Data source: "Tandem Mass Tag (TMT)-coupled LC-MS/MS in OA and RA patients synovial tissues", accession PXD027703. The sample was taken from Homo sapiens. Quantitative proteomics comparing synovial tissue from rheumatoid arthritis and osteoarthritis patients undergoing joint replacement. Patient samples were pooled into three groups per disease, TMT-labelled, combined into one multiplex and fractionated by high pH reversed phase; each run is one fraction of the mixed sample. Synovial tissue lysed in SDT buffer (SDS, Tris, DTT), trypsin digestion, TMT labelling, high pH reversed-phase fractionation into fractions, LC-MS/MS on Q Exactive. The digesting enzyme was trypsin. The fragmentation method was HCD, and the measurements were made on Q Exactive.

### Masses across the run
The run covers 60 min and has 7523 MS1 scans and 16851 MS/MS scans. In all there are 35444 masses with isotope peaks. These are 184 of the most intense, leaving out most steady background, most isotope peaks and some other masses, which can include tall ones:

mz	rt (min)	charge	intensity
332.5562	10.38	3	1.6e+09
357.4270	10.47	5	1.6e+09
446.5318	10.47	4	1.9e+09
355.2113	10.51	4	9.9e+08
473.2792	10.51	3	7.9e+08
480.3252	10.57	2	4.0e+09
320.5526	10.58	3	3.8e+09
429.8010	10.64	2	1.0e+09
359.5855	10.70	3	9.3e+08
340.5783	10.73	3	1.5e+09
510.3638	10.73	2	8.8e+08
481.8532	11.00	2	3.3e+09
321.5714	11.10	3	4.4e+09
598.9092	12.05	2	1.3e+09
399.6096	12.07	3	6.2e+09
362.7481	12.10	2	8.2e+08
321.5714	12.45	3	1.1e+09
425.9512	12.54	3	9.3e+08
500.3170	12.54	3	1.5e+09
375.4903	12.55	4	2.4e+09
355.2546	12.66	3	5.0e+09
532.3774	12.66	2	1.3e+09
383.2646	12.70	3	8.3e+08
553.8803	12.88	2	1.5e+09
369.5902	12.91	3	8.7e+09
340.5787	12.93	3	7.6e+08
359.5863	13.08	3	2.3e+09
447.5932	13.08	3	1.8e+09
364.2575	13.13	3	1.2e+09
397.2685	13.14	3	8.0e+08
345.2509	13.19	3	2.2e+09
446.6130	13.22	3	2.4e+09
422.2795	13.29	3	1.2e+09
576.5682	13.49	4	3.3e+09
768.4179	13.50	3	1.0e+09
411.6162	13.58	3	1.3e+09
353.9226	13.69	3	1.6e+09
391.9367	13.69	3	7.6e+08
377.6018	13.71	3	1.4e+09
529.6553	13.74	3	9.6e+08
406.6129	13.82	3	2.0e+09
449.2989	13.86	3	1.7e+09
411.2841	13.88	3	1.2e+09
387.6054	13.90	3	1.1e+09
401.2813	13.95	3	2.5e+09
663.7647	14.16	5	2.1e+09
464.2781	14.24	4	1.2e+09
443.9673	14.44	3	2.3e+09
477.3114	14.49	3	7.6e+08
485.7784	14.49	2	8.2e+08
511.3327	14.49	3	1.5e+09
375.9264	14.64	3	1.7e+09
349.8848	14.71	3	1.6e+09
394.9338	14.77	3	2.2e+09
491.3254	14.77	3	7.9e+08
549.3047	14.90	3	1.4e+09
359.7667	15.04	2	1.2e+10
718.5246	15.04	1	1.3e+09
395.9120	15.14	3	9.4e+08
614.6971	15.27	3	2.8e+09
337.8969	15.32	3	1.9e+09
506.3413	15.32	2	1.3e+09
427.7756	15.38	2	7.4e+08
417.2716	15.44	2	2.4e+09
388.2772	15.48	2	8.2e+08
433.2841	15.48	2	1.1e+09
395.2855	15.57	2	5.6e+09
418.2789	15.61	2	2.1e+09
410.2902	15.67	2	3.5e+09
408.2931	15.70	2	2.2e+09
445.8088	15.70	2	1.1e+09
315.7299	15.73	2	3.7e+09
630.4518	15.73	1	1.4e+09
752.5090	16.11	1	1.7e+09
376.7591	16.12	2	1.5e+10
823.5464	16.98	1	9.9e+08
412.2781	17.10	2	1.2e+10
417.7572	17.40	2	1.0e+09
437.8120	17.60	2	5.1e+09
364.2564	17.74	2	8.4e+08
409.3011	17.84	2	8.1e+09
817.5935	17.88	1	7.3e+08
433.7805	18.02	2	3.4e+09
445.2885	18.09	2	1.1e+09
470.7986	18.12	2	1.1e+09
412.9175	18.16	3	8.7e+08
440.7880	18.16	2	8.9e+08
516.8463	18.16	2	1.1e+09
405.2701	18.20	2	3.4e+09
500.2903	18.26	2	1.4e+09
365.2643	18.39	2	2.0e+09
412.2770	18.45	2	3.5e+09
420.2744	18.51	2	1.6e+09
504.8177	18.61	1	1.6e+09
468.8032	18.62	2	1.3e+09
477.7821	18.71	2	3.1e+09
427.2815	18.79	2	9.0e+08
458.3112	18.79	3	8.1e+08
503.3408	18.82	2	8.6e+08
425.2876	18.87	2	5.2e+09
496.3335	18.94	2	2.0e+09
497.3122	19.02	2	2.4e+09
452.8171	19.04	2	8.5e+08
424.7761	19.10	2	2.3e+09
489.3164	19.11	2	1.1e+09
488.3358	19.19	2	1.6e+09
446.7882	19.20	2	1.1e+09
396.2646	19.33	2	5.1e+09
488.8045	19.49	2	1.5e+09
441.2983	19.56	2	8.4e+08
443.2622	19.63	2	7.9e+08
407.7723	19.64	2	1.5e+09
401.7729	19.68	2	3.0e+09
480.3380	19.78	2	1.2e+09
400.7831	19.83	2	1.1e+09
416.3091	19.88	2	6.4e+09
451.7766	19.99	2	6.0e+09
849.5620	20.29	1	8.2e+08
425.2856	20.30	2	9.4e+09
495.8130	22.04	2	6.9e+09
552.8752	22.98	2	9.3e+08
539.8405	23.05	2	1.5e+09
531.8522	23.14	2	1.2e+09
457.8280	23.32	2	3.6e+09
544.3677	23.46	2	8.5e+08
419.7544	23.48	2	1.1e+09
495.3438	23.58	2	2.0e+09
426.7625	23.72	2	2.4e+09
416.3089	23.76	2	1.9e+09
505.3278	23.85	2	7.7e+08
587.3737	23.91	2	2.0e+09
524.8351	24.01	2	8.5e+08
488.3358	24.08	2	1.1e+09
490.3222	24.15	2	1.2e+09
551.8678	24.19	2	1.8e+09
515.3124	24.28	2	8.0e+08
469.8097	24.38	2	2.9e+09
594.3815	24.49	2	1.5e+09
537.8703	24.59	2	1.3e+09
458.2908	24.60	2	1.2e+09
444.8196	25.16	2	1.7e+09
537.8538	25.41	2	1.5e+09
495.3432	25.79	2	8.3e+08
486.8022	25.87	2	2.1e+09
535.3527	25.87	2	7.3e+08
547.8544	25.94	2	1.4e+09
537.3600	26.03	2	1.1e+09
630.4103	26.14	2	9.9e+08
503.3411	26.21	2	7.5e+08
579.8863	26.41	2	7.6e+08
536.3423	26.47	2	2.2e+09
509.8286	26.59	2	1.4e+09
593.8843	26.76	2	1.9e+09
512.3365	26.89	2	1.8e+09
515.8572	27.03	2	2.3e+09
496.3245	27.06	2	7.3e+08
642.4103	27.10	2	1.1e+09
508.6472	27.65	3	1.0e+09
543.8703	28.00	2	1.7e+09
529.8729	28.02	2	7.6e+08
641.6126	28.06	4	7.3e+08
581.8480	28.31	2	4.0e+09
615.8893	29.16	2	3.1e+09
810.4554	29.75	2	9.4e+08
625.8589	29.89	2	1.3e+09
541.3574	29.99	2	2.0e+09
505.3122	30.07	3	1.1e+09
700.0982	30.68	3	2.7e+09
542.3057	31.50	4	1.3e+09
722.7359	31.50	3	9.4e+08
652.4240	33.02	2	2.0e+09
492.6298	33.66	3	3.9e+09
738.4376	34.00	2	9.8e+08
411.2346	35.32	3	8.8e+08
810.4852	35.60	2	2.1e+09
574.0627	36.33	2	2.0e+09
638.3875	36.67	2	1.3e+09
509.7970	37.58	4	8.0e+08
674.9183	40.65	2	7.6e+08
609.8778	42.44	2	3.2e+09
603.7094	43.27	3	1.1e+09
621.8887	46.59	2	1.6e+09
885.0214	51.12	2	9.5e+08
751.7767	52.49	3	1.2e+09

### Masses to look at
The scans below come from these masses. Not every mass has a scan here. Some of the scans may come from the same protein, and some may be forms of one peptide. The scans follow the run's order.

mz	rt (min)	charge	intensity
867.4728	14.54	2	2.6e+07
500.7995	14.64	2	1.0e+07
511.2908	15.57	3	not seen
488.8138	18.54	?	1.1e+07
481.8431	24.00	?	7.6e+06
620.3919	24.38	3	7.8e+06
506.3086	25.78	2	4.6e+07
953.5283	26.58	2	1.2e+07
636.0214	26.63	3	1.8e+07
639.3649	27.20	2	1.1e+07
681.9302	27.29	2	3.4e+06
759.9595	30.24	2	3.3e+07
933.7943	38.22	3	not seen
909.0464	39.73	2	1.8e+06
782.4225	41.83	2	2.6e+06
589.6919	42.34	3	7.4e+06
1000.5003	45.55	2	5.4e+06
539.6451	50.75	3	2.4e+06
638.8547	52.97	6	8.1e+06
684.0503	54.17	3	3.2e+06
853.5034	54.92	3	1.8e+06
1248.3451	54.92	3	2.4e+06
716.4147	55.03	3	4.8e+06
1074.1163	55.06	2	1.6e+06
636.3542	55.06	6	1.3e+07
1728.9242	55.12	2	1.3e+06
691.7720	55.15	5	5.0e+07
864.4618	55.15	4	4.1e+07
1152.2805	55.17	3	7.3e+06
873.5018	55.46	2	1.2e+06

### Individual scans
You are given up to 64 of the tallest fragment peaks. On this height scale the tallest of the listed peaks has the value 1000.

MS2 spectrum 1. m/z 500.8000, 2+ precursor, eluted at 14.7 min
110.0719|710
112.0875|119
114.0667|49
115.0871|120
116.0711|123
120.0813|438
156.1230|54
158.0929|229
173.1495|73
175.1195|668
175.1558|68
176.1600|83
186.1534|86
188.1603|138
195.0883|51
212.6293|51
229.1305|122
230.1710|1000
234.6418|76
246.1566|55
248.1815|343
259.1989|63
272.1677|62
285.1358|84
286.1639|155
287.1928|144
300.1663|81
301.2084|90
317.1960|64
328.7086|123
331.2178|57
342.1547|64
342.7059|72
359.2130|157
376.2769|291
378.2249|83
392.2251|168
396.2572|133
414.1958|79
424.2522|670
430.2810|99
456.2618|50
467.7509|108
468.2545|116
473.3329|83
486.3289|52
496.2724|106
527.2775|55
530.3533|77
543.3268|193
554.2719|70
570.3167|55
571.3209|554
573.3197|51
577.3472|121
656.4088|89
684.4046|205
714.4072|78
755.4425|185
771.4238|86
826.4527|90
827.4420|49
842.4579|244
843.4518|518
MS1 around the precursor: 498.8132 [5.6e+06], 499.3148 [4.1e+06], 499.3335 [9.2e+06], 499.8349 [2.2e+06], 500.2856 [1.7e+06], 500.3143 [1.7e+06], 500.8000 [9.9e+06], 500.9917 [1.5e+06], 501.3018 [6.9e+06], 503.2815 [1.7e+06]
Ions assigned: intact tag 230.1710; imm H 110.0719; b2 424.2522; y1 175.1195; b3 571.3209; imm F 120.0813; y1-NH3 158.0929; b4 684.4046; a3 543.3268; b5 755.4425; b1 287.1928; a2 396.2572; y2-NH3 229.1305; y5 577.3472; imm R-NH3 112.0875; y4 430.2810; a4 656.4088; internal HF 285.1358; b5++ 378.2249; y3-NH3 300.1663; y6 714.4072; b4++ 342.7059; y3 317.1960; a1 259.1989; y2 246.1566
Possible sequences:
1) (tmt)-GHFIAAR | 99%
From: UDP-N-acetylglucosamine--dolichyl-phosphate N-acetylglucosaminephosphotransferase (DPAGT1, Q9H3H5)

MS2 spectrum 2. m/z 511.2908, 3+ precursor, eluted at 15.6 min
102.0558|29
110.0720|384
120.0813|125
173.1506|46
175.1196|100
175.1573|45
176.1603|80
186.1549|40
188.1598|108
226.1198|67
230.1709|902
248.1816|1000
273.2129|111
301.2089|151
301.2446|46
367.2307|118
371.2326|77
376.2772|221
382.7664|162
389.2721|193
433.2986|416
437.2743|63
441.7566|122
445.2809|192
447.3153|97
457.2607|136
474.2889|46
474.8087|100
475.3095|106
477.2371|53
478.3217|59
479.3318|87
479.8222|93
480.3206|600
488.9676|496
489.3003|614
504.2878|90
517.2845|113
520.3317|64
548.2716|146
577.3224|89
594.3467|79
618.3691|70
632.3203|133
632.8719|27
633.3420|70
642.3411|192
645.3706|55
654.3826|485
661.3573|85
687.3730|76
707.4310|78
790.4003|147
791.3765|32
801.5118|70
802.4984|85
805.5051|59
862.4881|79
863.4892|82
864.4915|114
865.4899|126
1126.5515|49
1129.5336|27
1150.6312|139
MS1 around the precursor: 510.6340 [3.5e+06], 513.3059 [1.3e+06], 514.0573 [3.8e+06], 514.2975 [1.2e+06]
Ions assigned: none made
Possible sequences: no confident match

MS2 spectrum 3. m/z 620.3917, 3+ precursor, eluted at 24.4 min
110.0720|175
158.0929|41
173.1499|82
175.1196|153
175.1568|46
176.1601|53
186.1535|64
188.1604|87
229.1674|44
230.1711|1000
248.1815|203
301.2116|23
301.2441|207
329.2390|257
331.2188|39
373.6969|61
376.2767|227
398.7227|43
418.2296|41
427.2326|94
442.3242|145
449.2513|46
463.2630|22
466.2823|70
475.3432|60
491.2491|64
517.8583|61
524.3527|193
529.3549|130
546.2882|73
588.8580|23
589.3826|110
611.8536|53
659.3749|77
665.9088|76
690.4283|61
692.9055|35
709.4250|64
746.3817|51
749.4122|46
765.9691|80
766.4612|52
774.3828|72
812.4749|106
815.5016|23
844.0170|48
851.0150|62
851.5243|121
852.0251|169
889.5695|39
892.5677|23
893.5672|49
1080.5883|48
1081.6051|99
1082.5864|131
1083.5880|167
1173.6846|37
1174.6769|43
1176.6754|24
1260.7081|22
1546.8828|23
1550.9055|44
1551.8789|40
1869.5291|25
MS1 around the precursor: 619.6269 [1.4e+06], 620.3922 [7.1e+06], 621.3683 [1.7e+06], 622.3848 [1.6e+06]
Ions assigned: intact tag 230.1711; b1 329.2390; y1 376.2767; a1 301.2441; y5++ 524.3527; b2 442.3242; b3 529.3549; y3 589.3826; b6 812.4749; y10++ 765.9691; y8++ 665.9088; y9++ 709.4250; y4 690.4283; y2 475.3432; b9++ 692.9055
Possible sequences:
1) (tmt)-VLSPADK(tmt)TNVK(tmt) | 99%
From: Hemoglobin subunit alpha (HBA1, P69905) (or a close relative)

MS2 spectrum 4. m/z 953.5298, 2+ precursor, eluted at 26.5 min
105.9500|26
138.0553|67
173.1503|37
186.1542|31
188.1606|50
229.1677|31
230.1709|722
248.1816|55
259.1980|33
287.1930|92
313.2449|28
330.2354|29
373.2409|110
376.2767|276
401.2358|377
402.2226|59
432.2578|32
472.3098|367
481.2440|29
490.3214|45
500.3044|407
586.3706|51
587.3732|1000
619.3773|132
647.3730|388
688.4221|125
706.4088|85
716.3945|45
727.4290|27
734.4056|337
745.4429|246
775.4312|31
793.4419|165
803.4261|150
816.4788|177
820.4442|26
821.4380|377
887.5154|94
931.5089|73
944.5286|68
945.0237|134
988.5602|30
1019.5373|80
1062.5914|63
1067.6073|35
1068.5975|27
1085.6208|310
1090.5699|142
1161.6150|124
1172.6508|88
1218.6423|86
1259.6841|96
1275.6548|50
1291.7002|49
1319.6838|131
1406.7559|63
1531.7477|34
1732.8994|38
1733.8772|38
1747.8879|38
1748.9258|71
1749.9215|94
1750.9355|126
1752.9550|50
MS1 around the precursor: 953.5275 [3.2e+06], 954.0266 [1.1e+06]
Ions assigned: y3 587.3732; intact tag 230.1709; b3 500.3044; b4 647.3730; b2 401.2358; b6 821.4380; a3 472.3098; b5 734.4056; y9 1085.6208; y1 376.2767; y5 745.4429; y6 816.4788; a6 793.4419; b6-H2O 803.4261; b9 1090.5699; parent-NH3++ 945.0237; a4 619.3773; b12 1319.6838; y4 688.4221; b10 1161.6150; a2 373.2409; y11 1259.6841; y7 887.5154; b1 287.1930; y10 1172.6508; b11 1218.6423; a5 706.4088; b8 1019.5373; parent-H2O++ 944.5286; y12 1406.7559; y2 490.3214; b5-H2O 716.3945; y9-H2O 1067.6073; a1 259.1980; y8 988.5602; y5-H2O 727.4290; y9-NH3 1068.5975
Possible sequences:
1) (tmt)-GNVFSSPTAAGTPNK(tmt) | 99%
From: Caldesmon (CALD1, Q05682)

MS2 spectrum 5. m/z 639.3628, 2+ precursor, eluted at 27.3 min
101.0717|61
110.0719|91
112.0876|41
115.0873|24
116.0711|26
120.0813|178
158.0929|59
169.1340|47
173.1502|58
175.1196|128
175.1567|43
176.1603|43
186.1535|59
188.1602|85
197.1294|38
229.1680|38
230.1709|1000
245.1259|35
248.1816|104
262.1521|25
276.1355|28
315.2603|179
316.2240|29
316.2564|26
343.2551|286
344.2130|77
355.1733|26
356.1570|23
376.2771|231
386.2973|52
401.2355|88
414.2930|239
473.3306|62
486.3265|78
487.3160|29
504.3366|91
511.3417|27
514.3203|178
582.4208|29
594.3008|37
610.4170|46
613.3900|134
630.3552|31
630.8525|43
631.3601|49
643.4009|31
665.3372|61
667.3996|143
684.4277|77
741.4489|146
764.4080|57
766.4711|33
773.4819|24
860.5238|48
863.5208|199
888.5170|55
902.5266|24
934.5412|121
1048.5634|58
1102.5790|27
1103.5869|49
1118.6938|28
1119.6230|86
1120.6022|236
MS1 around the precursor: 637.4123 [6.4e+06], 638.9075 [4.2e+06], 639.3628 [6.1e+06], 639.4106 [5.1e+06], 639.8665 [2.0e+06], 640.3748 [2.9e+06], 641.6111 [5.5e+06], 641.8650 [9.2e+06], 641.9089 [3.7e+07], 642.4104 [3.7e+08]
Ions assigned: intact tag 230.1709; imm F 120.0813; b3 514.3203; b6 741.4489; b5-NH3 667.3996; b4 613.3900; y1 175.1196; b2 401.2355; a3 486.3265; b5 684.4277; b1 344.2130; y6 665.3372; imm Q 101.0717; y1-NH3 158.0929; y7 764.4080; b7 888.5170; parent-NH3++ isotope 631.3601; a7 860.5238; parent-NH3++ 630.8525; imm R-NH3 112.0876; y5 594.3008; y2-NH3 245.1259; parent-H2O++ 630.3552; internal AGF 276.1355; y2 262.1521
Possible sequences:
1) (tmt)-NGLVAGFQSR | 99%
From: Dermatopontin (DPT, Q07507)

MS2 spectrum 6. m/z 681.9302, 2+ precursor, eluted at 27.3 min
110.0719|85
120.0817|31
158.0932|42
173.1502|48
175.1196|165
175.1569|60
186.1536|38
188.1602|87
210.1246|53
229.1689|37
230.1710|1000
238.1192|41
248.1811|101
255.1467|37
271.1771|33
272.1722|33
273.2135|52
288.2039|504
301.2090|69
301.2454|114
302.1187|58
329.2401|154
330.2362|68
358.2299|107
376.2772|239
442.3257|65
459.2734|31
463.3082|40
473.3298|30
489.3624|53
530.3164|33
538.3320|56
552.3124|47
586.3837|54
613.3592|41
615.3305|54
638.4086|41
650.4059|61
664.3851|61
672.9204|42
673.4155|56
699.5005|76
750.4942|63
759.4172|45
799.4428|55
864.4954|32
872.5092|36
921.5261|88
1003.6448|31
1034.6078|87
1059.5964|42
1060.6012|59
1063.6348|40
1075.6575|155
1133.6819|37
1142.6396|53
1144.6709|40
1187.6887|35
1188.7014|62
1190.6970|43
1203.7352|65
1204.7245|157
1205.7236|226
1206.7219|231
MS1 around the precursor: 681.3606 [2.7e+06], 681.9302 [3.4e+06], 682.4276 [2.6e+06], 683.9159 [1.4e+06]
Ions assigned: intact tag 230.1710; y1 376.2772; b1 329.2401; a1 301.2454; y7 921.5261; y8 1034.6078; b2 442.3257; y4 664.3851; parent-NH3++ 673.4155; b4 586.3837; parent-H2O++ 672.9204; y2 463.3082; y6 864.4954
Possible sequences:
1) (tmt)-VIGSLSNSK(tmt) | 90%
From: Endothelin-converting enzyme 1 (ECE1, P42892)
Another precursor seems to contribute: (tmt)-QTATQLLK(tmt) (2+, m/z 680.93): y2 489.3624; b3 530.3164; b5 759.4172; b6 872.5092; y7 1003.6448

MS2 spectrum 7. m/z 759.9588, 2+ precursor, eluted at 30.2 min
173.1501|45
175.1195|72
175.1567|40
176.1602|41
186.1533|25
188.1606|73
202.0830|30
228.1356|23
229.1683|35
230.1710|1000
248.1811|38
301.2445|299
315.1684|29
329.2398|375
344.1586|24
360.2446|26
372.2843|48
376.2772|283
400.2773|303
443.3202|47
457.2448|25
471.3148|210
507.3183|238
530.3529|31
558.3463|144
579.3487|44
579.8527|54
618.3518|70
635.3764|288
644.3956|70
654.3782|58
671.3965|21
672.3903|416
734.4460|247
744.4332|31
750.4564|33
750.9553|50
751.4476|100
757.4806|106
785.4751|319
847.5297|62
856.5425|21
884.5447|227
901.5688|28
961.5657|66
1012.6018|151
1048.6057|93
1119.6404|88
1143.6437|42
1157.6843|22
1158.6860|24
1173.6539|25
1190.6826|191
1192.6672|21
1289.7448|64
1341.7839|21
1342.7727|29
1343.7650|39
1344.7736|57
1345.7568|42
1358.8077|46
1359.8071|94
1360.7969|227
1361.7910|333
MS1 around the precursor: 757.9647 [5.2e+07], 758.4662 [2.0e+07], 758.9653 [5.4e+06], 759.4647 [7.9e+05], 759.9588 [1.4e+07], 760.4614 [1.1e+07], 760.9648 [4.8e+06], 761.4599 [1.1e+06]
Ions assigned: intact tag 230.1710; b5 672.3903; b1 329.2398; b6 785.4751; b2 400.2773; a1 301.2445; y3 635.3764; y1 376.2772; y4 734.4460; y2 507.3183; b7 884.5447; b3 471.3148; y9 1190.6826; b8 1012.6018; b4 558.3463; a6 757.4806; parent-NH3++ 751.4476; y7 1048.6057; y8 1119.6404; a5 644.3956; y3-NH3 618.3518; y6 961.5657; y5 847.5297; b5-H2O 654.3782; parent-H2O++ 750.9553; a2 372.2843; a3 443.3202; b9 1143.6437; a4 530.3529; internal SN 202.0830; internal SNI 315.1684; y9-NH3 1173.6539; internal AASN 344.1586; internal NI 228.1356; a7 856.5425
Possible sequences:
1) (tmt)-VAASNIVQMK(tmt) | 99%
From: Proteasome subunit beta type-2 (PSMB2, P49721)

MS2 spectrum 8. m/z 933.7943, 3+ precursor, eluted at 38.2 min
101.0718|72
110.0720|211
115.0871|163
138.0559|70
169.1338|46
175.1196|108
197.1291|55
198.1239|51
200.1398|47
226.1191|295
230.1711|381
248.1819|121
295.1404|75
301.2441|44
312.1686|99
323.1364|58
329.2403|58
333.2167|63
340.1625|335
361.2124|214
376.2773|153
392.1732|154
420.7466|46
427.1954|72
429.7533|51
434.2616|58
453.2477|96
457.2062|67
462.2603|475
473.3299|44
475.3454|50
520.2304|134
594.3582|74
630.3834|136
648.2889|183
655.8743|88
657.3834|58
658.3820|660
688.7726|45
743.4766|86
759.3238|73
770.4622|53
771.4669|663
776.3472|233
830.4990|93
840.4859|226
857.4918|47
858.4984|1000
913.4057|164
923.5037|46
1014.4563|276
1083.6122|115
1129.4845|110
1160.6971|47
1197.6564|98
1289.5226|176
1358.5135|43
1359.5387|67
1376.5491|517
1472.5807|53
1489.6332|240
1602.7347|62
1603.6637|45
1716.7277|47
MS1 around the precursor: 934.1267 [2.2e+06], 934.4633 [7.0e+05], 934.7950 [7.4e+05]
Ions assigned: b6 858.4984; b5 771.4669; b4 658.3820; y11 1376.5491; b2 462.2603; intact tag 230.1711; internal PQN 340.1625; internal PQ 226.1191; y8 1014.4563; y12 1489.6332; y6 776.3472; b6-H2O 840.4859; b1 361.2124; imm H 110.0720; y5 648.2889; y10 1289.5226; y7 913.4057; y3 392.1732; a4 630.3834; y4 520.2304; b8 1083.6122; y9 1129.4845; y1 175.1196; b9 1197.6564; internal PQNL 453.2477; a6 830.4990; a5 743.4766; y6-NH3 759.3238; internal SPQN 427.1954; imm Q 101.0718; y7++ 457.2062; a1 333.2167; a2 434.2616; internal PV 197.1291; internal PQ-CO 198.1239; internal PV-CO 169.1338; y11++ 688.7726
Possible sequences:
1) (tmt)-MTPVLSPQNLLSC(cam)DTHQQQGC(cam)R | 99%
From: Tubulointerstitial nephritis antigen-like (TINAGL1, Q9GZM7)

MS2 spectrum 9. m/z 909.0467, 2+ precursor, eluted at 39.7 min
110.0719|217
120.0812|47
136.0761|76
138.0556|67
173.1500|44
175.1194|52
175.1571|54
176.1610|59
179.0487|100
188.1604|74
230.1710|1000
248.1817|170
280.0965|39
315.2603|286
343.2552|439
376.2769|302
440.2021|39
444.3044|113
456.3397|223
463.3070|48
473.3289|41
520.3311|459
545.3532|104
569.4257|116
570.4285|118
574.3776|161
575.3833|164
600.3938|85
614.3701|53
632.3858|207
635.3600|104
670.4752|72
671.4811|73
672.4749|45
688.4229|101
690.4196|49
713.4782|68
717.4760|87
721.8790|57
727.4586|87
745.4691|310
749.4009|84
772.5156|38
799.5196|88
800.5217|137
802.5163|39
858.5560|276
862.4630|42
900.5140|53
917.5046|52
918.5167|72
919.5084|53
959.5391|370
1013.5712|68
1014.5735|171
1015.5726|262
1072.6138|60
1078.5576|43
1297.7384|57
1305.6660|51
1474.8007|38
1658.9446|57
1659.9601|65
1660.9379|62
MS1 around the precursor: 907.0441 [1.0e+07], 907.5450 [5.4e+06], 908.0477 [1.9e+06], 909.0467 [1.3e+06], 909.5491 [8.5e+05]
Ions assigned: intact tag 230.1710; y3 520.3311; b1 343.2552; y7 959.5391; b5 745.4691; y1 376.2769; a1 315.2603; b6 858.5560; b4 632.3858; b2 444.3044; y4 635.3600; b3 545.3532; b5-H2O 727.4586; a5 717.4760; y5 749.4009; y8 1072.6138; b4-H2O 614.3701; y2 463.3070
Possible sequences:
1) (tmt)-ITTSLLPINN(deam)GSK(tmt) | 99%
From: Sorting nexin-1 (SNX1, Q13596)

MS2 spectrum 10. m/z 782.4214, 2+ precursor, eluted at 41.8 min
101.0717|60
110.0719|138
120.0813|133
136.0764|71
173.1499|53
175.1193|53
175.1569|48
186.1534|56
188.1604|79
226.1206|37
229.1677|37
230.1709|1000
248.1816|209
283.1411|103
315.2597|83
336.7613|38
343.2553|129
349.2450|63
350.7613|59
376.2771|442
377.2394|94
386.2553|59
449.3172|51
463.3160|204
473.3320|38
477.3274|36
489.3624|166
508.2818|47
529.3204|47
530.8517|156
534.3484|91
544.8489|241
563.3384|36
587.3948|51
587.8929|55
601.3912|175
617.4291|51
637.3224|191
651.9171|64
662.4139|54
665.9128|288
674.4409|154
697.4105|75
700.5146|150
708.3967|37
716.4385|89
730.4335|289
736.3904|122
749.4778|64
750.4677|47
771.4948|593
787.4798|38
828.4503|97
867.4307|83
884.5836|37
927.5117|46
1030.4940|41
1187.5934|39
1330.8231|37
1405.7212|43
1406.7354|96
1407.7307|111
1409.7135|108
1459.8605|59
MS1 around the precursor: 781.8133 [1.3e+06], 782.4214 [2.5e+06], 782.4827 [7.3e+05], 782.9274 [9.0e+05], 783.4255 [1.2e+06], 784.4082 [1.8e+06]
Ions assigned: intact tag 230.1709; y1 376.2771; b3 637.3224; imm F 120.0813; b4 736.3904; y5 828.4503; b1 377.2394; y3 534.3484; b5 867.4307; y4 697.4105; imm Y 136.0764; a1 349.2450; b2 508.2818; y6 927.5117; b6 1030.4940; y8 1187.5934; a4 708.3967; y2 477.3274
Possible sequences:
1) (tmt)-FMEVMYGTK(tmt) | 99%
From: Endothelin-converting enzyme 1 (ECE1, P42892)

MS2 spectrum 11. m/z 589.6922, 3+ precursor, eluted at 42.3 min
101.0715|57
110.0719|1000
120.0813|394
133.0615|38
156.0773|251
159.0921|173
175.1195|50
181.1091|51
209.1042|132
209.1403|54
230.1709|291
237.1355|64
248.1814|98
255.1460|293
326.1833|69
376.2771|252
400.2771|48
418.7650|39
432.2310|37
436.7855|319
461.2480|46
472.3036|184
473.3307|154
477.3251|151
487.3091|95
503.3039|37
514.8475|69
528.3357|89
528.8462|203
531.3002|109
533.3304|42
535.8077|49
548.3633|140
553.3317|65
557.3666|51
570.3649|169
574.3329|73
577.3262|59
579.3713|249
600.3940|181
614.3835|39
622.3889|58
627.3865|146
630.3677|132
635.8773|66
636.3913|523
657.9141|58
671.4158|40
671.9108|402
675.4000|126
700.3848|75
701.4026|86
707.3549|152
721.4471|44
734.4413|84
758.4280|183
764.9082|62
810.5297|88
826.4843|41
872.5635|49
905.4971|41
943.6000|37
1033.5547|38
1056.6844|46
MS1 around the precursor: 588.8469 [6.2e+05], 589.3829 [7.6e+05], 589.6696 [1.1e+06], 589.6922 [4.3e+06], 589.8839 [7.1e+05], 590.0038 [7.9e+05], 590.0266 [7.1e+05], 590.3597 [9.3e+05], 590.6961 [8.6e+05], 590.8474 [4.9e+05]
Ions assigned: imm H 110.0719; b8++ 636.3913; b9++ 671.9108; b4++ 436.7855; y2 255.1460; intact tag 230.1709; b7++ 579.3713; b6++ 528.8462; b5++ 472.3036; b7-H2O++ 570.3649; b8-H2O++ 627.3865; internal AH 209.1042; y3 326.1833; y2-H2O 237.1355; internal AH-CO 181.1091; b4 872.5635; b6 1056.6844; b10++ 721.4471; b5 943.6000
Possible sequences:
1) (tmt)-K(tmt)VADALTNAVAHV | 99%
From: Hemoglobin subunit alpha (HBA1, P69905) (or a close relative)

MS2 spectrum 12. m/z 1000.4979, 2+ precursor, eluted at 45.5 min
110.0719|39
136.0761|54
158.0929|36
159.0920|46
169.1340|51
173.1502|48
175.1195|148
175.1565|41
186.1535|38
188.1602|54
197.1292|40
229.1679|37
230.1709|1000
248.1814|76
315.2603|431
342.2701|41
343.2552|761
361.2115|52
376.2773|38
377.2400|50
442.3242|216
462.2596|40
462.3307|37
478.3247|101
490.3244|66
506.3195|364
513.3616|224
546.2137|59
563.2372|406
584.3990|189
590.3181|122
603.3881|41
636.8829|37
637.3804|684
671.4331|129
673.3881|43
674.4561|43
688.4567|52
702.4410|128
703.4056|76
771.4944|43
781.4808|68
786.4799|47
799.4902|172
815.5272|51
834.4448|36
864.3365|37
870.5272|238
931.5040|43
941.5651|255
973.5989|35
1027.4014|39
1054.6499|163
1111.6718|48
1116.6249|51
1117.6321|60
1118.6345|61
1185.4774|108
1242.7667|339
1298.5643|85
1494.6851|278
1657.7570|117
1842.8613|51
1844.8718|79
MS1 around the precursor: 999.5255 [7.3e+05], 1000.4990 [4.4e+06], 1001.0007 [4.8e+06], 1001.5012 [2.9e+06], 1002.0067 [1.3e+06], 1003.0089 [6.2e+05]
Ions assigned: intact tag 230.1709; b1 343.2552; a1 315.2603; y4 563.2372; b2 506.3195; y12 1494.6851; y1 175.1195; b4 702.4410; y13 1657.7570; y9 1185.4774; a2 478.3247; y10 1298.5643; y4-NH3 546.2137; imm Y 136.0761; b5 815.5272; imm W 159.0920; y7 1027.4014; y6 864.3365; y1-NH3 158.0929; b7 973.5989
Possible sequences:
1) (tmt)-IYPVLGTYWDNC(cam)NR | 99%
From: Tubulointerstitial nephritis antigen-like (TINAGL1, Q9GZM7)

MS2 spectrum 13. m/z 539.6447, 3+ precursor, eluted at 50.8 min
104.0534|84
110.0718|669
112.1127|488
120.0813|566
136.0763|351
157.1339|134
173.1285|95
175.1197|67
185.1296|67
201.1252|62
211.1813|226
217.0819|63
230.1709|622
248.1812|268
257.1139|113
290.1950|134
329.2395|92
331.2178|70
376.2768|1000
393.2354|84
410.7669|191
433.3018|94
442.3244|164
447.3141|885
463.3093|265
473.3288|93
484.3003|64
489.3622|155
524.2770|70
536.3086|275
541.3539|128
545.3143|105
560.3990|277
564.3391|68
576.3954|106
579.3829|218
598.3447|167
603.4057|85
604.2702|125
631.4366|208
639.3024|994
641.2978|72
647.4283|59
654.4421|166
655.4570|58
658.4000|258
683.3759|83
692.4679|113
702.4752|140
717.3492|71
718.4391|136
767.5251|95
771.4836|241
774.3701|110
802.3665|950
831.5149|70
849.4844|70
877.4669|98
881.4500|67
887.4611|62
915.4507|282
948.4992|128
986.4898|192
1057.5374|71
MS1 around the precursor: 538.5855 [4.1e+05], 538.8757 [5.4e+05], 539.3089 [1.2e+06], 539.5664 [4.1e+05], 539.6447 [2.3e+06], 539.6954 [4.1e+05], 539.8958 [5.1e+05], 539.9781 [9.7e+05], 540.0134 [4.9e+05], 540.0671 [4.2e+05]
Ions assigned: y1 376.2768; b3 639.3024; b4 802.3665; y2 447.3141; intact tag 230.1709; imm Y 136.0763; b5 915.4507; y3 560.3990; y4 631.4366; b6 986.4898; y5 702.4752; internal LA-CO 157.1339; a4 774.3701; imm M 104.0534; b1 393.2354; b2 524.2770; internal LA 185.1296; a5 887.4611
Possible sequences:
1) (tmt)-YMDYLAALAK(tmt) | 99%
From: Proteasome subunit beta type-2 (PSMB2, P49721)

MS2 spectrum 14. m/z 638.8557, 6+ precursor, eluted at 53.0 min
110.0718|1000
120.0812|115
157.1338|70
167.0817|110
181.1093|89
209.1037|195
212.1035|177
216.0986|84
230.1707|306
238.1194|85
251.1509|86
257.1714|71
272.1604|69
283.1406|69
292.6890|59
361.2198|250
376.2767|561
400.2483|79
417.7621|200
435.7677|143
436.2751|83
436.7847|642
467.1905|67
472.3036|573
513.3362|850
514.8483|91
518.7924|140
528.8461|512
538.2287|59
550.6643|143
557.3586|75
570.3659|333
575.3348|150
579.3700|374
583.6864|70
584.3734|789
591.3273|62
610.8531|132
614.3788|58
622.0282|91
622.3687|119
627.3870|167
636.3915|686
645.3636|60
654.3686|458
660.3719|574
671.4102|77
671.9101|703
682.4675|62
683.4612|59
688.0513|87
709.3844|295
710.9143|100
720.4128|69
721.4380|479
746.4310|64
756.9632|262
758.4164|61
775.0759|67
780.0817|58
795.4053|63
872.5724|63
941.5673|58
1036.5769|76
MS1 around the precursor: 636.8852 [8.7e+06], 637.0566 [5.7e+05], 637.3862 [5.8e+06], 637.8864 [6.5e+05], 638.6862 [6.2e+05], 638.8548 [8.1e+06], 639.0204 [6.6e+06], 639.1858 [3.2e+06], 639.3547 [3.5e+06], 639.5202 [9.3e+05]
Relative to scan 11, this peptide measures about 2061.04 Da heavier. The peaks in common include scan 11's b4++, b5++, b6++, b7++, b8++ and b9++.
Ions assigned: imm H 110.0718; y2 513.3362; y3 584.3734; b9++ 671.9101; b8++ 636.3915; b4++ 436.7847; b15+++ 660.3719; b5++ 472.3036; y1 376.2767; b6++ 528.8461; y4 721.4380; y10++ 654.3686; b7++ 579.3700; b7-H2O++ 570.3659; intact tag 230.1707; b16+++ 709.3844; b11++ 756.9632; y4++ 361.2198; y5++ 417.7621; internal AH 209.1037; internal PN 212.1035; b8-H2O++ 627.3870; y8++ 575.3348; b12+++ 550.6643; y7++ 518.7924; y9++ 610.8531; y11++ 710.9143; b14+++ 622.0282; internal AH-CO 181.1093; internal LH 251.1509; internal TN 216.0986; y7 1036.5769; y2++ 257.1714; b13+++ 583.6864; internal PNA 283.1406; internal ALS 272.1604; internal HVDD 467.1905; y12++ 746.4310; y10-H2O++ 645.3636; y3++ 292.6890
Possible sequences:
1) (tmt)-K(tmt)VADALTNAVAHVDDM(ox)PNALSALSDLHAHK(tmt) | 98%
From: Hemoglobin subunit alpha (HBA1, P69905) (or a close relative)

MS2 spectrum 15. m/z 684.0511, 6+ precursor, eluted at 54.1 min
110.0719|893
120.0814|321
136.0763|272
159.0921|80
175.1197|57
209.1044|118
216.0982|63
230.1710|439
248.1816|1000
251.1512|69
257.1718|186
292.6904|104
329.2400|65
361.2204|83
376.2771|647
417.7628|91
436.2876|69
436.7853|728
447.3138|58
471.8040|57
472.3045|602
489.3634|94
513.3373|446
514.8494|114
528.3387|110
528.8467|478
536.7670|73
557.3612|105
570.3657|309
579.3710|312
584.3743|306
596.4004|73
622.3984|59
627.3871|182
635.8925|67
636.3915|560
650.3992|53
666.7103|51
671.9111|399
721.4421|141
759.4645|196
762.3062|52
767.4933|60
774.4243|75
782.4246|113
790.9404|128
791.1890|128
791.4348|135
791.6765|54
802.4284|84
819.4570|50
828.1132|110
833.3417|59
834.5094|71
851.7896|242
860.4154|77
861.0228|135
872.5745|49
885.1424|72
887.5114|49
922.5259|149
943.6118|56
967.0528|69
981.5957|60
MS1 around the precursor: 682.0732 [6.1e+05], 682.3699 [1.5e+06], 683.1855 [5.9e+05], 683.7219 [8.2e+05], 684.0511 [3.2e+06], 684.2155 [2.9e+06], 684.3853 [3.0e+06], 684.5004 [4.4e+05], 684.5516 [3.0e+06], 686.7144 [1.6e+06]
Ions assigned: imm H 110.0719; b4++ 436.7853; b5++ 472.3045; b8++ 636.3915; b6++ 528.8467; intact tag 230.1710; b9++ 671.9111; b7++ 579.3710; b7-H2O++ 570.3657; b8-H2O++ 627.3871; b10++ 721.4421; y1 175.1197
Possible sequences:
1) (tmt)-K(tmt)VADALTNAVAHVDDM(ox)PNALSALSDLHAHK(tmt)LR isolated at M+2 | 65%
2) (tmt)-K(tmt)VADALTNAVAHVDDMP(ox)NALSALSDLHAHK(tmt)LR isolated at M+2 | 15%
Same sequence; the site is what is uncertain.
From: Hemoglobin subunit alpha (HBA1, P69905) (or a close relative)

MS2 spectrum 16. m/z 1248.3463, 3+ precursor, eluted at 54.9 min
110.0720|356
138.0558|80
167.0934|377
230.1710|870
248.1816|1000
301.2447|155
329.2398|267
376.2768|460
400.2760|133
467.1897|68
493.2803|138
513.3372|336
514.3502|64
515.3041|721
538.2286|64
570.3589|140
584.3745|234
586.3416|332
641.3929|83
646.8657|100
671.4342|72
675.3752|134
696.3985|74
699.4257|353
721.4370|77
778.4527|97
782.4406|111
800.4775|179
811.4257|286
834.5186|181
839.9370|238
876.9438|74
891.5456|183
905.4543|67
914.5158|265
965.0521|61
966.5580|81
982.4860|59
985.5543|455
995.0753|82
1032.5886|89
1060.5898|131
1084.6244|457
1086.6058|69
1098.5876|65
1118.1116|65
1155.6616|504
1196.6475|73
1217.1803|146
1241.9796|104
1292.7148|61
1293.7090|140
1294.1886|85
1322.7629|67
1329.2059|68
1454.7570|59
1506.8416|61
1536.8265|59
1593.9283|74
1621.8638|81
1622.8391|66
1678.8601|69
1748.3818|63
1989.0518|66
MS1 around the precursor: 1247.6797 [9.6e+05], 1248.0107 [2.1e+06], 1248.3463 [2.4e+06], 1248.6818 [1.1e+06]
Ions assigned: intact tag 230.1710; b3 515.3041; b10 1155.6616; b9 1084.6244; b8 985.5543; imm H 110.0720; b5 699.4257; b4 586.3416; b14++ 811.4257; b1 329.2398; b7 914.5158; b6 800.4775; a1 301.2447; b11 isotope 1293.7090; b2 400.2760; b11++ 646.8657; b15++ 876.9438; b12++ 696.3985; a5 671.4342; internal HVDD 467.1897; b11 1292.7148
Possible sequences:
1) (tmt)-VADALTNAVAHVDDMP(ox)NALSALSDLHAHK(tmt)LR isolated at M+3 | 35%
2) (tmt)-VADALTNAVAHVDDM(ox)PNALSALSDLHAHK(tmt)LR isolated at M+3 | 35%
3) (tmt)-VADALTNAVAHVDDM(ox)PN(deam)ALSALSDLHAHK(tmt)LR isolated at M+2 | 10%
From: Hemoglobin subunit alpha (HBA1, P69905) (or a close relative), if the peptide is right

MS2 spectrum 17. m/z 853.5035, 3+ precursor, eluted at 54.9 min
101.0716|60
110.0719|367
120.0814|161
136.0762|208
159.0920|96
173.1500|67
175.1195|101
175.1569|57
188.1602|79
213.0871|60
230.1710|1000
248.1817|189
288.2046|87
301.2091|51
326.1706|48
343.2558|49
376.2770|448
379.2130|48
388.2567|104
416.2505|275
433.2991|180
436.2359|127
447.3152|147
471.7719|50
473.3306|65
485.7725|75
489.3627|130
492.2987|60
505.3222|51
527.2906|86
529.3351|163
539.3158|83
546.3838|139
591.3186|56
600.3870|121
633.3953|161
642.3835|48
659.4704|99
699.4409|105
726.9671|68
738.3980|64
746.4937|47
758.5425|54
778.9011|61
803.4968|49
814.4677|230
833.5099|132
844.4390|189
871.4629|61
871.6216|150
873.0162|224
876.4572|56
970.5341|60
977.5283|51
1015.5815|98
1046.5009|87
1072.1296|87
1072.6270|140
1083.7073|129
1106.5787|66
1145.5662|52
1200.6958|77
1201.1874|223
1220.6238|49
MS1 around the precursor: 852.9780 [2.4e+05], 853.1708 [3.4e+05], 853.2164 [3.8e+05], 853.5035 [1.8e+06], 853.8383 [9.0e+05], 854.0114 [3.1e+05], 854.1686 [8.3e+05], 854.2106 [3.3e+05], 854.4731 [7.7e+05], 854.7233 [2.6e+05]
Ions assigned: intact tag 230.1710; y1 376.2770; b1 416.2505; b5 814.4677; y13++ 873.0162; imm Y 136.0762; b12++ 844.4390; y2 433.2991; b2 529.3351; y6 871.6216; y17++ isotope 1072.6270; y3 546.3838; y8 1083.7073; b4 699.4409; a1 388.2567; y4 659.4704; y16++ 1015.5815; imm W 159.0920; y17++ 1072.1296; y11++ 726.9671; b7 1106.5787; b10++ 738.3980; internal PD 213.0871; y5 758.5425; b6 977.5283; b8 1220.6238; internal PDI 326.1706
Possible sequences:
1) (tmt)-WLAVDYENVRPDIVLLGK(tmt) | 99%
From: Ornithine aminotransferase, mitochondrial (OAT, P04181)

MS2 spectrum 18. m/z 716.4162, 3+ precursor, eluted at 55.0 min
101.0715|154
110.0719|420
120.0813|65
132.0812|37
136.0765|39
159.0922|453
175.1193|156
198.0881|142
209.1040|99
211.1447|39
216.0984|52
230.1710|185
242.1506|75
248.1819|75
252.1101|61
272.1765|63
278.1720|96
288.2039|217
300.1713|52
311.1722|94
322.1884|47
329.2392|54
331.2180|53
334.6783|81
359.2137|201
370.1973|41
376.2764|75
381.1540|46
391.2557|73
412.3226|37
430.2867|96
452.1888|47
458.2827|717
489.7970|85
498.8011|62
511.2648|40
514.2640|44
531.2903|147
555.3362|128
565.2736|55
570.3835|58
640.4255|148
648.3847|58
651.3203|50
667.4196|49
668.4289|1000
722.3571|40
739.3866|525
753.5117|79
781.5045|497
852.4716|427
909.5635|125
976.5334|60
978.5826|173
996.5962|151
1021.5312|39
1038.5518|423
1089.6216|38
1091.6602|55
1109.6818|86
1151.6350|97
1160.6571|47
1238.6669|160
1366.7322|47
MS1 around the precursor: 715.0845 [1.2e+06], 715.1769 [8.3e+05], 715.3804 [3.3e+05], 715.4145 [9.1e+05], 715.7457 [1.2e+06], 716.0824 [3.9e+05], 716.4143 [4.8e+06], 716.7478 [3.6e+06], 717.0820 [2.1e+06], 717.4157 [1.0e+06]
Ions assigned: b2 458.2827; y6 739.3866; b5 781.5045; imm W 159.0922; y7 852.4716; y8 1038.5518; imm H 110.0719; y2 288.2039; b1 359.2137; intact tag 230.1710; b7-H2O 978.5826; y10 1238.6669; y1 175.1193; imm Q 101.0715; b7 996.5962; y4 531.2903; internal QS-H2O 198.0881; b3 555.3362; b6 909.5635; internal AH 209.1040; y9 1151.6350; a2 430.2867; b8 1109.6818; y5++ 334.6783; a5 753.5117; internal LQ 242.1506; internal LW-CO 272.1765; internal HN 252.1101; b8-H2O 1091.6602; a1 331.2180; internal QS 216.0984; internal LW 300.1713; y5-NH3 651.3203; y11 1366.7322; internal LAH 322.1884; internal AHNE 452.1888; internal HNE 381.1540; y4-NH3 514.2640; y6++ 370.1973; y6-NH3 722.3571; y8-NH3++ 511.2648; internal PL 211.1447; y8-NH3 1021.5312
Possible sequences:
1) (tmt)-EVPLLQSLWLAHNEIR | 99%
From: Immunoglobulin superfamily containing leucine-rich repeat protein (ISLR, O14498)

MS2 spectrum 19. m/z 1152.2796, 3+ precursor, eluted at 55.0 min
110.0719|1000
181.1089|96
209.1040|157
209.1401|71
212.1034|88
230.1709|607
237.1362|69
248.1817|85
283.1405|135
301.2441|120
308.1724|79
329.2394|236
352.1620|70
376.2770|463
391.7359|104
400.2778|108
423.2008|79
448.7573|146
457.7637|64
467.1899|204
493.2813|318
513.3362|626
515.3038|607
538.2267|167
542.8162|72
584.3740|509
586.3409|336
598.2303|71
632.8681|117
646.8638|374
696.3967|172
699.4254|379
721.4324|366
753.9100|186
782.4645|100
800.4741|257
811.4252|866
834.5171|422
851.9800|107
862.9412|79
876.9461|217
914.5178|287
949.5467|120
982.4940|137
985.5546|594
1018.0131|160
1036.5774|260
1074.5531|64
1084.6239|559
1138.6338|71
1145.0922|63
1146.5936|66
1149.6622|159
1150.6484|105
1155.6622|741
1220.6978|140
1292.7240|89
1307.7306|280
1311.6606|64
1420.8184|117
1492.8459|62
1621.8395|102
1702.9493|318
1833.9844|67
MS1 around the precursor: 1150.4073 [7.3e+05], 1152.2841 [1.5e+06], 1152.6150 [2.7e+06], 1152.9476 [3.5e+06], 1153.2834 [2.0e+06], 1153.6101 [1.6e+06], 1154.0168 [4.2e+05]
Compared with scan 14, this peptide measures about 373.27 Da lighter. Recurring here: scan 14's y1, y2, y3, y4 and y7.
Ions assigned: imm H 110.0719; b14++ 811.4252; b10 1155.6622; y2 513.3362; intact tag 230.1709; b3 515.3038; b8 985.5546; b9 1084.6239; y3 584.3740; y1 376.2770; y5 834.5171; b5 699.4254; b11++ 646.8638; y4 721.4324; b4 586.3409; y14 1702.9493; b7 914.5178; y10 1307.7306; y7 1036.5774; b6 800.4741; b1 329.2394; b15++ 876.9461; internal HVDD 467.1899; b13++ 753.9100; b12++ 696.3967; b18++ 1018.0131; y8 1149.6622; internal AH 209.1040; y9 1220.6978; b17++ 982.4940; internal PNA 283.1405; a1 301.2441; y6 949.5467; y11 1420.8184; b2 400.2778; y14++ 851.9800; b14 1621.8395; b6-H2O 782.4645; internal AH-CO 181.1089; b11 1292.7240; internal PN 212.1034; internal AHVD 423.2008; internal VAH 308.1724; b10-NH3 1138.6338; internal HV-CO 209.1401; internal HVD 352.1620; internal HV 237.1362; y15 1833.9844; b19++ 1074.5531
Possible sequences:
1) (tmt)-VADALTNAVAHVDDMPNALSALSDLHAHK(tmt) | 99%
From: Hemoglobin subunit alpha (HBA1, P69905) (or a close relative)

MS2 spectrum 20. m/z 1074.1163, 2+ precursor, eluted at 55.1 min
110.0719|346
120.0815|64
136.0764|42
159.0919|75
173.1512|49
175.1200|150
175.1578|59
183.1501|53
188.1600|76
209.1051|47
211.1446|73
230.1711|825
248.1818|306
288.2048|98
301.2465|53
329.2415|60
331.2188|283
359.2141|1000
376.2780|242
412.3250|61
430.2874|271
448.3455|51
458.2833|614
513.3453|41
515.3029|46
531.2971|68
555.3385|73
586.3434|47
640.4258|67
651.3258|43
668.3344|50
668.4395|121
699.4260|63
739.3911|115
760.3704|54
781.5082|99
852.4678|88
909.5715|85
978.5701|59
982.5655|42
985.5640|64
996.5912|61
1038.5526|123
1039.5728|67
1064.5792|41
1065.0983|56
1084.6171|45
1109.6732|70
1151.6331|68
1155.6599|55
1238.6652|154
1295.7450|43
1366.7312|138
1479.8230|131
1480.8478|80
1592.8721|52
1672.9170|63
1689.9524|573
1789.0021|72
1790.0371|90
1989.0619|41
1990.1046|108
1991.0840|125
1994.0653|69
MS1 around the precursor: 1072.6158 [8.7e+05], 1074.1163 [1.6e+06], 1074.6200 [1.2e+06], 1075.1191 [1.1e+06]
The same neutral mass as scan 18, at another charge and at about the same time. The peaks in common include scan 18's y2, y4, y6, y7, y8, y9, y10 and y11.
Ions assigned: b1 359.2141; intact tag 230.1711; b2 458.2833; y14 1689.9524; imm H 110.0719; a1 331.2188; a2 430.2874; y10 1238.6652; y1 175.1200; y11 1366.7312; y12 1479.8230; y8 1038.5526; y6 739.3911; b5 781.5082; y2 288.2048; y7 852.4678; b6 909.5715; imm W 159.0919; internal PL 211.1446; b3 555.3385; y15 1789.0021; b8 1109.6732; y9 1151.6331; y4 531.2971; y14-NH3 1672.9170; b7 996.5912; b7-H2O 978.5701; parent-H2O++ 1065.0983; internal PL-CO 183.1501; y13 1592.8721; y5 668.3344; internal AH 209.1051; b9 1295.7450; y5-NH3 651.3258
Possible sequences:
1) (tmt)-EVPLLQSLWLAHNEIR | 99%
From: Immunoglobulin superfamily containing leucine-rich repeat protein (ISLR, O14498)

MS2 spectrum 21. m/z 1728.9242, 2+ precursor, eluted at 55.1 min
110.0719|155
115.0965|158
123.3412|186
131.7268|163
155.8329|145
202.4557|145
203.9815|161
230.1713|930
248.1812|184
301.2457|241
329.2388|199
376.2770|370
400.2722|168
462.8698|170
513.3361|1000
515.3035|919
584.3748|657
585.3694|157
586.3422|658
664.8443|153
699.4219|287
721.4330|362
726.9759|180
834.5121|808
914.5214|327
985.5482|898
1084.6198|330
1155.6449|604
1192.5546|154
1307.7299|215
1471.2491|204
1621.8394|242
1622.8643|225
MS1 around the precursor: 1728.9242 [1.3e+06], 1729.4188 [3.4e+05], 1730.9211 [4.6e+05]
Ions assigned: y2 513.3361; intact tag 230.1713; b3 515.3035; b8 985.5482; y5 834.5121; b4 586.3422; y3 584.3748; b10 1155.6449; y1 376.2770; y4 721.4330; b9 1084.6198; b7 914.5214; b5 699.4219; b14 1621.8394; a1 301.2457; y10 1307.7299; b1 329.2388; b2 400.2722; imm H 110.0719
Possible sequences:
1) (tmt)-VADALTNAVAHVDDMPNALSALSDLHAHK(tmt) isolated at M+2 | 98%
From: Hemoglobin subunit alpha (HBA1, P69905) (or a close relative)

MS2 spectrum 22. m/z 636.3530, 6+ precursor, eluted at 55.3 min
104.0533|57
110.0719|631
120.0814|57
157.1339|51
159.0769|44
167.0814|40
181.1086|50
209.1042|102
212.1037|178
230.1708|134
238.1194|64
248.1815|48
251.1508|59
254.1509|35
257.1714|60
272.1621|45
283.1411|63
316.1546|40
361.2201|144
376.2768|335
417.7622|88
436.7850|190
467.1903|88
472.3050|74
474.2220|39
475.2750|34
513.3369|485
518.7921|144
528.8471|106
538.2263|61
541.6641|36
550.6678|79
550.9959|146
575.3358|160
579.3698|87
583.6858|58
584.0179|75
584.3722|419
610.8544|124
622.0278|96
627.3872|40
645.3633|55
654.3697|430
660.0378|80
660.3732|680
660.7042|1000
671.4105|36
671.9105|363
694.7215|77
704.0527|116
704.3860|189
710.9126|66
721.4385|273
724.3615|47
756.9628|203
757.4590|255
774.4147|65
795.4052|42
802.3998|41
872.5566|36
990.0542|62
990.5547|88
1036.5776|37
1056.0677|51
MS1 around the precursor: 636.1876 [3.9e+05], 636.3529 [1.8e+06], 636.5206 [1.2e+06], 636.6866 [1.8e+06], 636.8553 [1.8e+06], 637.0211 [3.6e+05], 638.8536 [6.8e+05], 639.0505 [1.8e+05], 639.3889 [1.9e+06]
Ions assigned: b15+++ isotope 660.7042; b15+++ 660.3732; imm H 110.0719; y2 513.3369; y10++ 654.3697; y3 584.3722; b9++ 671.9105; y1 376.2768; y4 721.4385; b11++ isotope 757.4590; b11++ 756.9628; b4++ 436.7850; b16+++ isotope 704.3860; internal PN 212.1037; y8++ 575.3358; y4++ 361.2201; y7++ 518.7921; intact tag 230.1708; y9++ 610.8544; b16+++ 704.0527; b6++ 528.8471; internal AH 209.1042; b14+++ 622.0278; y5++ 417.7622; internal HVDD 467.1903; b15++ isotope 990.5547; b7++ 579.3698; b12+++ 550.6678; b13+++ isotope 584.0179; b5++ 472.3050; y11++ 710.9126; b18+++ 774.4147; internal PNA 283.1411; b15++ 990.0542; y2++ 257.1714; internal LH 251.1508; b13+++ 583.6858; imm M 104.0533; y10-H2O++ 645.3633; internal AH-CO 181.1086; internal ALS 272.1621; internal SA 159.0769; b8-H2O++ 627.3872; y7 1036.5776; b4 872.5566; internal ALS-H2O 254.1509; y6++ 475.2750
Possible sequences:
1) (tmt)-K(tmt)VADALTNAVAHVDDMPNALSALSDLHAHK(tmt) isolated at M+1 | 65%
2) (tmt)-K(tmt)VADALTNAVAHVDDMPN(deam)ALSALSDLHAHK(tmt) | 10%
From: Hemoglobin subunit alpha (HBA1, P69905) (or a close relative), if the peptide is right

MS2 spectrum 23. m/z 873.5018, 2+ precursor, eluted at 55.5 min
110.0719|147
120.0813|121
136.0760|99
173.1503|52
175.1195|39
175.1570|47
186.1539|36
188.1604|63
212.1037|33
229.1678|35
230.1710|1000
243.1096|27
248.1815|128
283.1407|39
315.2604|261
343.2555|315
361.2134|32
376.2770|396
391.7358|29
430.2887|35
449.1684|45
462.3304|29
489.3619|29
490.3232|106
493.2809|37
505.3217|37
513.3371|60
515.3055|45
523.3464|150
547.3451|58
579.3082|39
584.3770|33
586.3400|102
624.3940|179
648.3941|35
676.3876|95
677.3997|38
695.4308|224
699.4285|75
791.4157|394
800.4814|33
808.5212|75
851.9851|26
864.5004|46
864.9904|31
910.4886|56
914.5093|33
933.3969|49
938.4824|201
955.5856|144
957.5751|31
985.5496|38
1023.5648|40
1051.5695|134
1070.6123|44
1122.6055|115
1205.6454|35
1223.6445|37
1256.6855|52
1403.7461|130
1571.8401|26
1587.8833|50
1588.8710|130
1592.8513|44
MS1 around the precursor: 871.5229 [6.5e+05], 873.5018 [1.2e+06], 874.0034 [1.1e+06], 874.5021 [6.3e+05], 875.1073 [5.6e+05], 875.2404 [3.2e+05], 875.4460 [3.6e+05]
Ions assigned: intact tag 230.1710; y1 376.2770; b5 791.4157; b1 343.2555; a1 315.2604; y4 695.4308; b6 938.4824; y3 624.3940; y2 523.3464; y6 955.5856; b7 1051.5695; y10 1403.7461; imm F 120.0813; b8 1122.6055; b2 490.3232; b4 676.3876; y5 808.5212; b3 547.3451; a6 910.4886; y9 1256.6855; parent-H2O++ 864.5004; internal FGED 449.1684; y7 1070.6123; b9 1223.6445; a4 648.3941; b9-H2O 1205.6454; parent-NH3++ 864.9904; a2 462.3304
Possible sequences:
1) (tmt)-IFGEDFIATFK(tmt) | 99%
From: Heat shock 70 kDa protein 12B (HSPA12B, Q96MM6)

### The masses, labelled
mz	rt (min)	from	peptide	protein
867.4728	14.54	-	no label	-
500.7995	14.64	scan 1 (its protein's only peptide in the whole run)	(tmt)-GHFIAAR	DPAGT1 (rests on one peptide)
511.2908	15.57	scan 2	no label	-
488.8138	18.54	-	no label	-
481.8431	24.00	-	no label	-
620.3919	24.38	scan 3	(tmt)-VLSPADK(tmt)TNVK(tmt)	HBA1 (or a close relative)
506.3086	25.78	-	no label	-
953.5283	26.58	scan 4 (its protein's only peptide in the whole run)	(tmt)-GNVFSSPTAAGTPNK(tmt)	CALD1 (rests on one peptide)
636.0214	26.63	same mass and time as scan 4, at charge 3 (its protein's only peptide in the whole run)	(tmt)-GNVFSSPTAAGTPNK(tmt)	CALD1 (rests on one peptide)
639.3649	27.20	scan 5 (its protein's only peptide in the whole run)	(tmt)-NGLVAGFQSR	DPT (rests on one peptide)
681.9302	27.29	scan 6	(tmt)-VIGSLSNSK(tmt)	ECE1
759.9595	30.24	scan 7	(tmt)-VAASNIVQMK(tmt)	PSMB2
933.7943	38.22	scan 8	(tmt)-MTPVLSPQNLLSC(cam)DTHQQQGC(cam)R	TINAGL1
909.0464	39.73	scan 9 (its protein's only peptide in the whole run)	(tmt)-ITTSLLPINN(deam)GSK(tmt)	SNX1 (rests on one peptide)
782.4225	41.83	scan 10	(tmt)-FMEVMYGTK(tmt)	ECE1
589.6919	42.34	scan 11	(tmt)-K(tmt)VADALTNAVAHV	HBA1 (or a close relative)
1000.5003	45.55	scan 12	(tmt)-IYPVLGTYWDNC(cam)NR	TINAGL1
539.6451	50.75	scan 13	(tmt)-YMDYLAALAK(tmt)	PSMB2
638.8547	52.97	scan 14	(tmt)-K(tmt)VADALTNAVAHVDDM(ox)PNALSALSDLHAHK(tmt)	HBA1 (or a close relative)
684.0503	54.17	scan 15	(tmt)-K(tmt)VADALTNAVAHVDDM(ox)PNALSALSDLHAHK(tmt)LR isolated at M+2 (site uncertain)	HBA1 (or a close relative)
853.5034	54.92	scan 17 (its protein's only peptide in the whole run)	(tmt)-WLAVDYENVRPDIVLLGK(tmt)	OAT (rests on one peptide)
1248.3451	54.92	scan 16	(tmt)-VADALTNAVAHVDDMP(ox)NALSALSDLHAHK(tmt)LR isolated at M+3 (only a guess)	HBA1 (or a close relative), if the peptide is right
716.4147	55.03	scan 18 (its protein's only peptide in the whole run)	(tmt)-EVPLLQSLWLAHNEIR	ISLR (rests on one peptide)
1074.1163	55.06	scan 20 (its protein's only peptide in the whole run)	(tmt)-EVPLLQSLWLAHNEIR	ISLR (rests on one peptide)
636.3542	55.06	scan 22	(tmt)-K(tmt)VADALTNAVAHVDDMPNALSALSDLHAHK(tmt) isolated at M+1 (uncertain)	HBA1 (or a close relative), if the peptide is right
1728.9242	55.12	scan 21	(tmt)-VADALTNAVAHVDDMPNALSALSDLHAHK(tmt) isolated at M+2	HBA1 (or a close relative)
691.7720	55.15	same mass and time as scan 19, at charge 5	(tmt)-VADALTNAVAHVDDMPNALSALSDLHAHK(tmt)	HBA1 (or a close relative)
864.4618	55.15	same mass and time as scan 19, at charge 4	(tmt)-VADALTNAVAHVDDMPNALSALSDLHAHK(tmt)	HBA1 (or a close relative)
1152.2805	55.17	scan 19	(tmt)-VADALTNAVAHVDDMPNALSALSDLHAHK(tmt)	HBA1 (or a close relative)
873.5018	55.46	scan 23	(tmt)-IFGEDFIATFK(tmt)	HSPA12B

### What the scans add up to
- Scans 3, 11, 14, 15, 19 and 21: 5 peptides of Hemoglobin subunit alpha (HBA1, P69905). These scans cover residues 2-12 and 62-93 of its 142 residues. Scans 16 and 22 may belong here too.
- Scans 6 and 10: 2 peptides of Endothelin-converting enzyme 1 (ECE1, P42892). These scans cover residues 417-425 and 739-747 of its 770 residues.
- Scans 7 and 13: 2 peptides of Proteasome subunit beta type-2 (PSMB2, P49721). These scans cover residues 20-29 and 117-126 of its 201 residues.
- Scans 8 and 12: 2 peptides of Tubulointerstitial nephritis antigen-like (TINAGL1, Q9GZM7). These scans cover residues 111-124 and 250-271 of its 467 residues.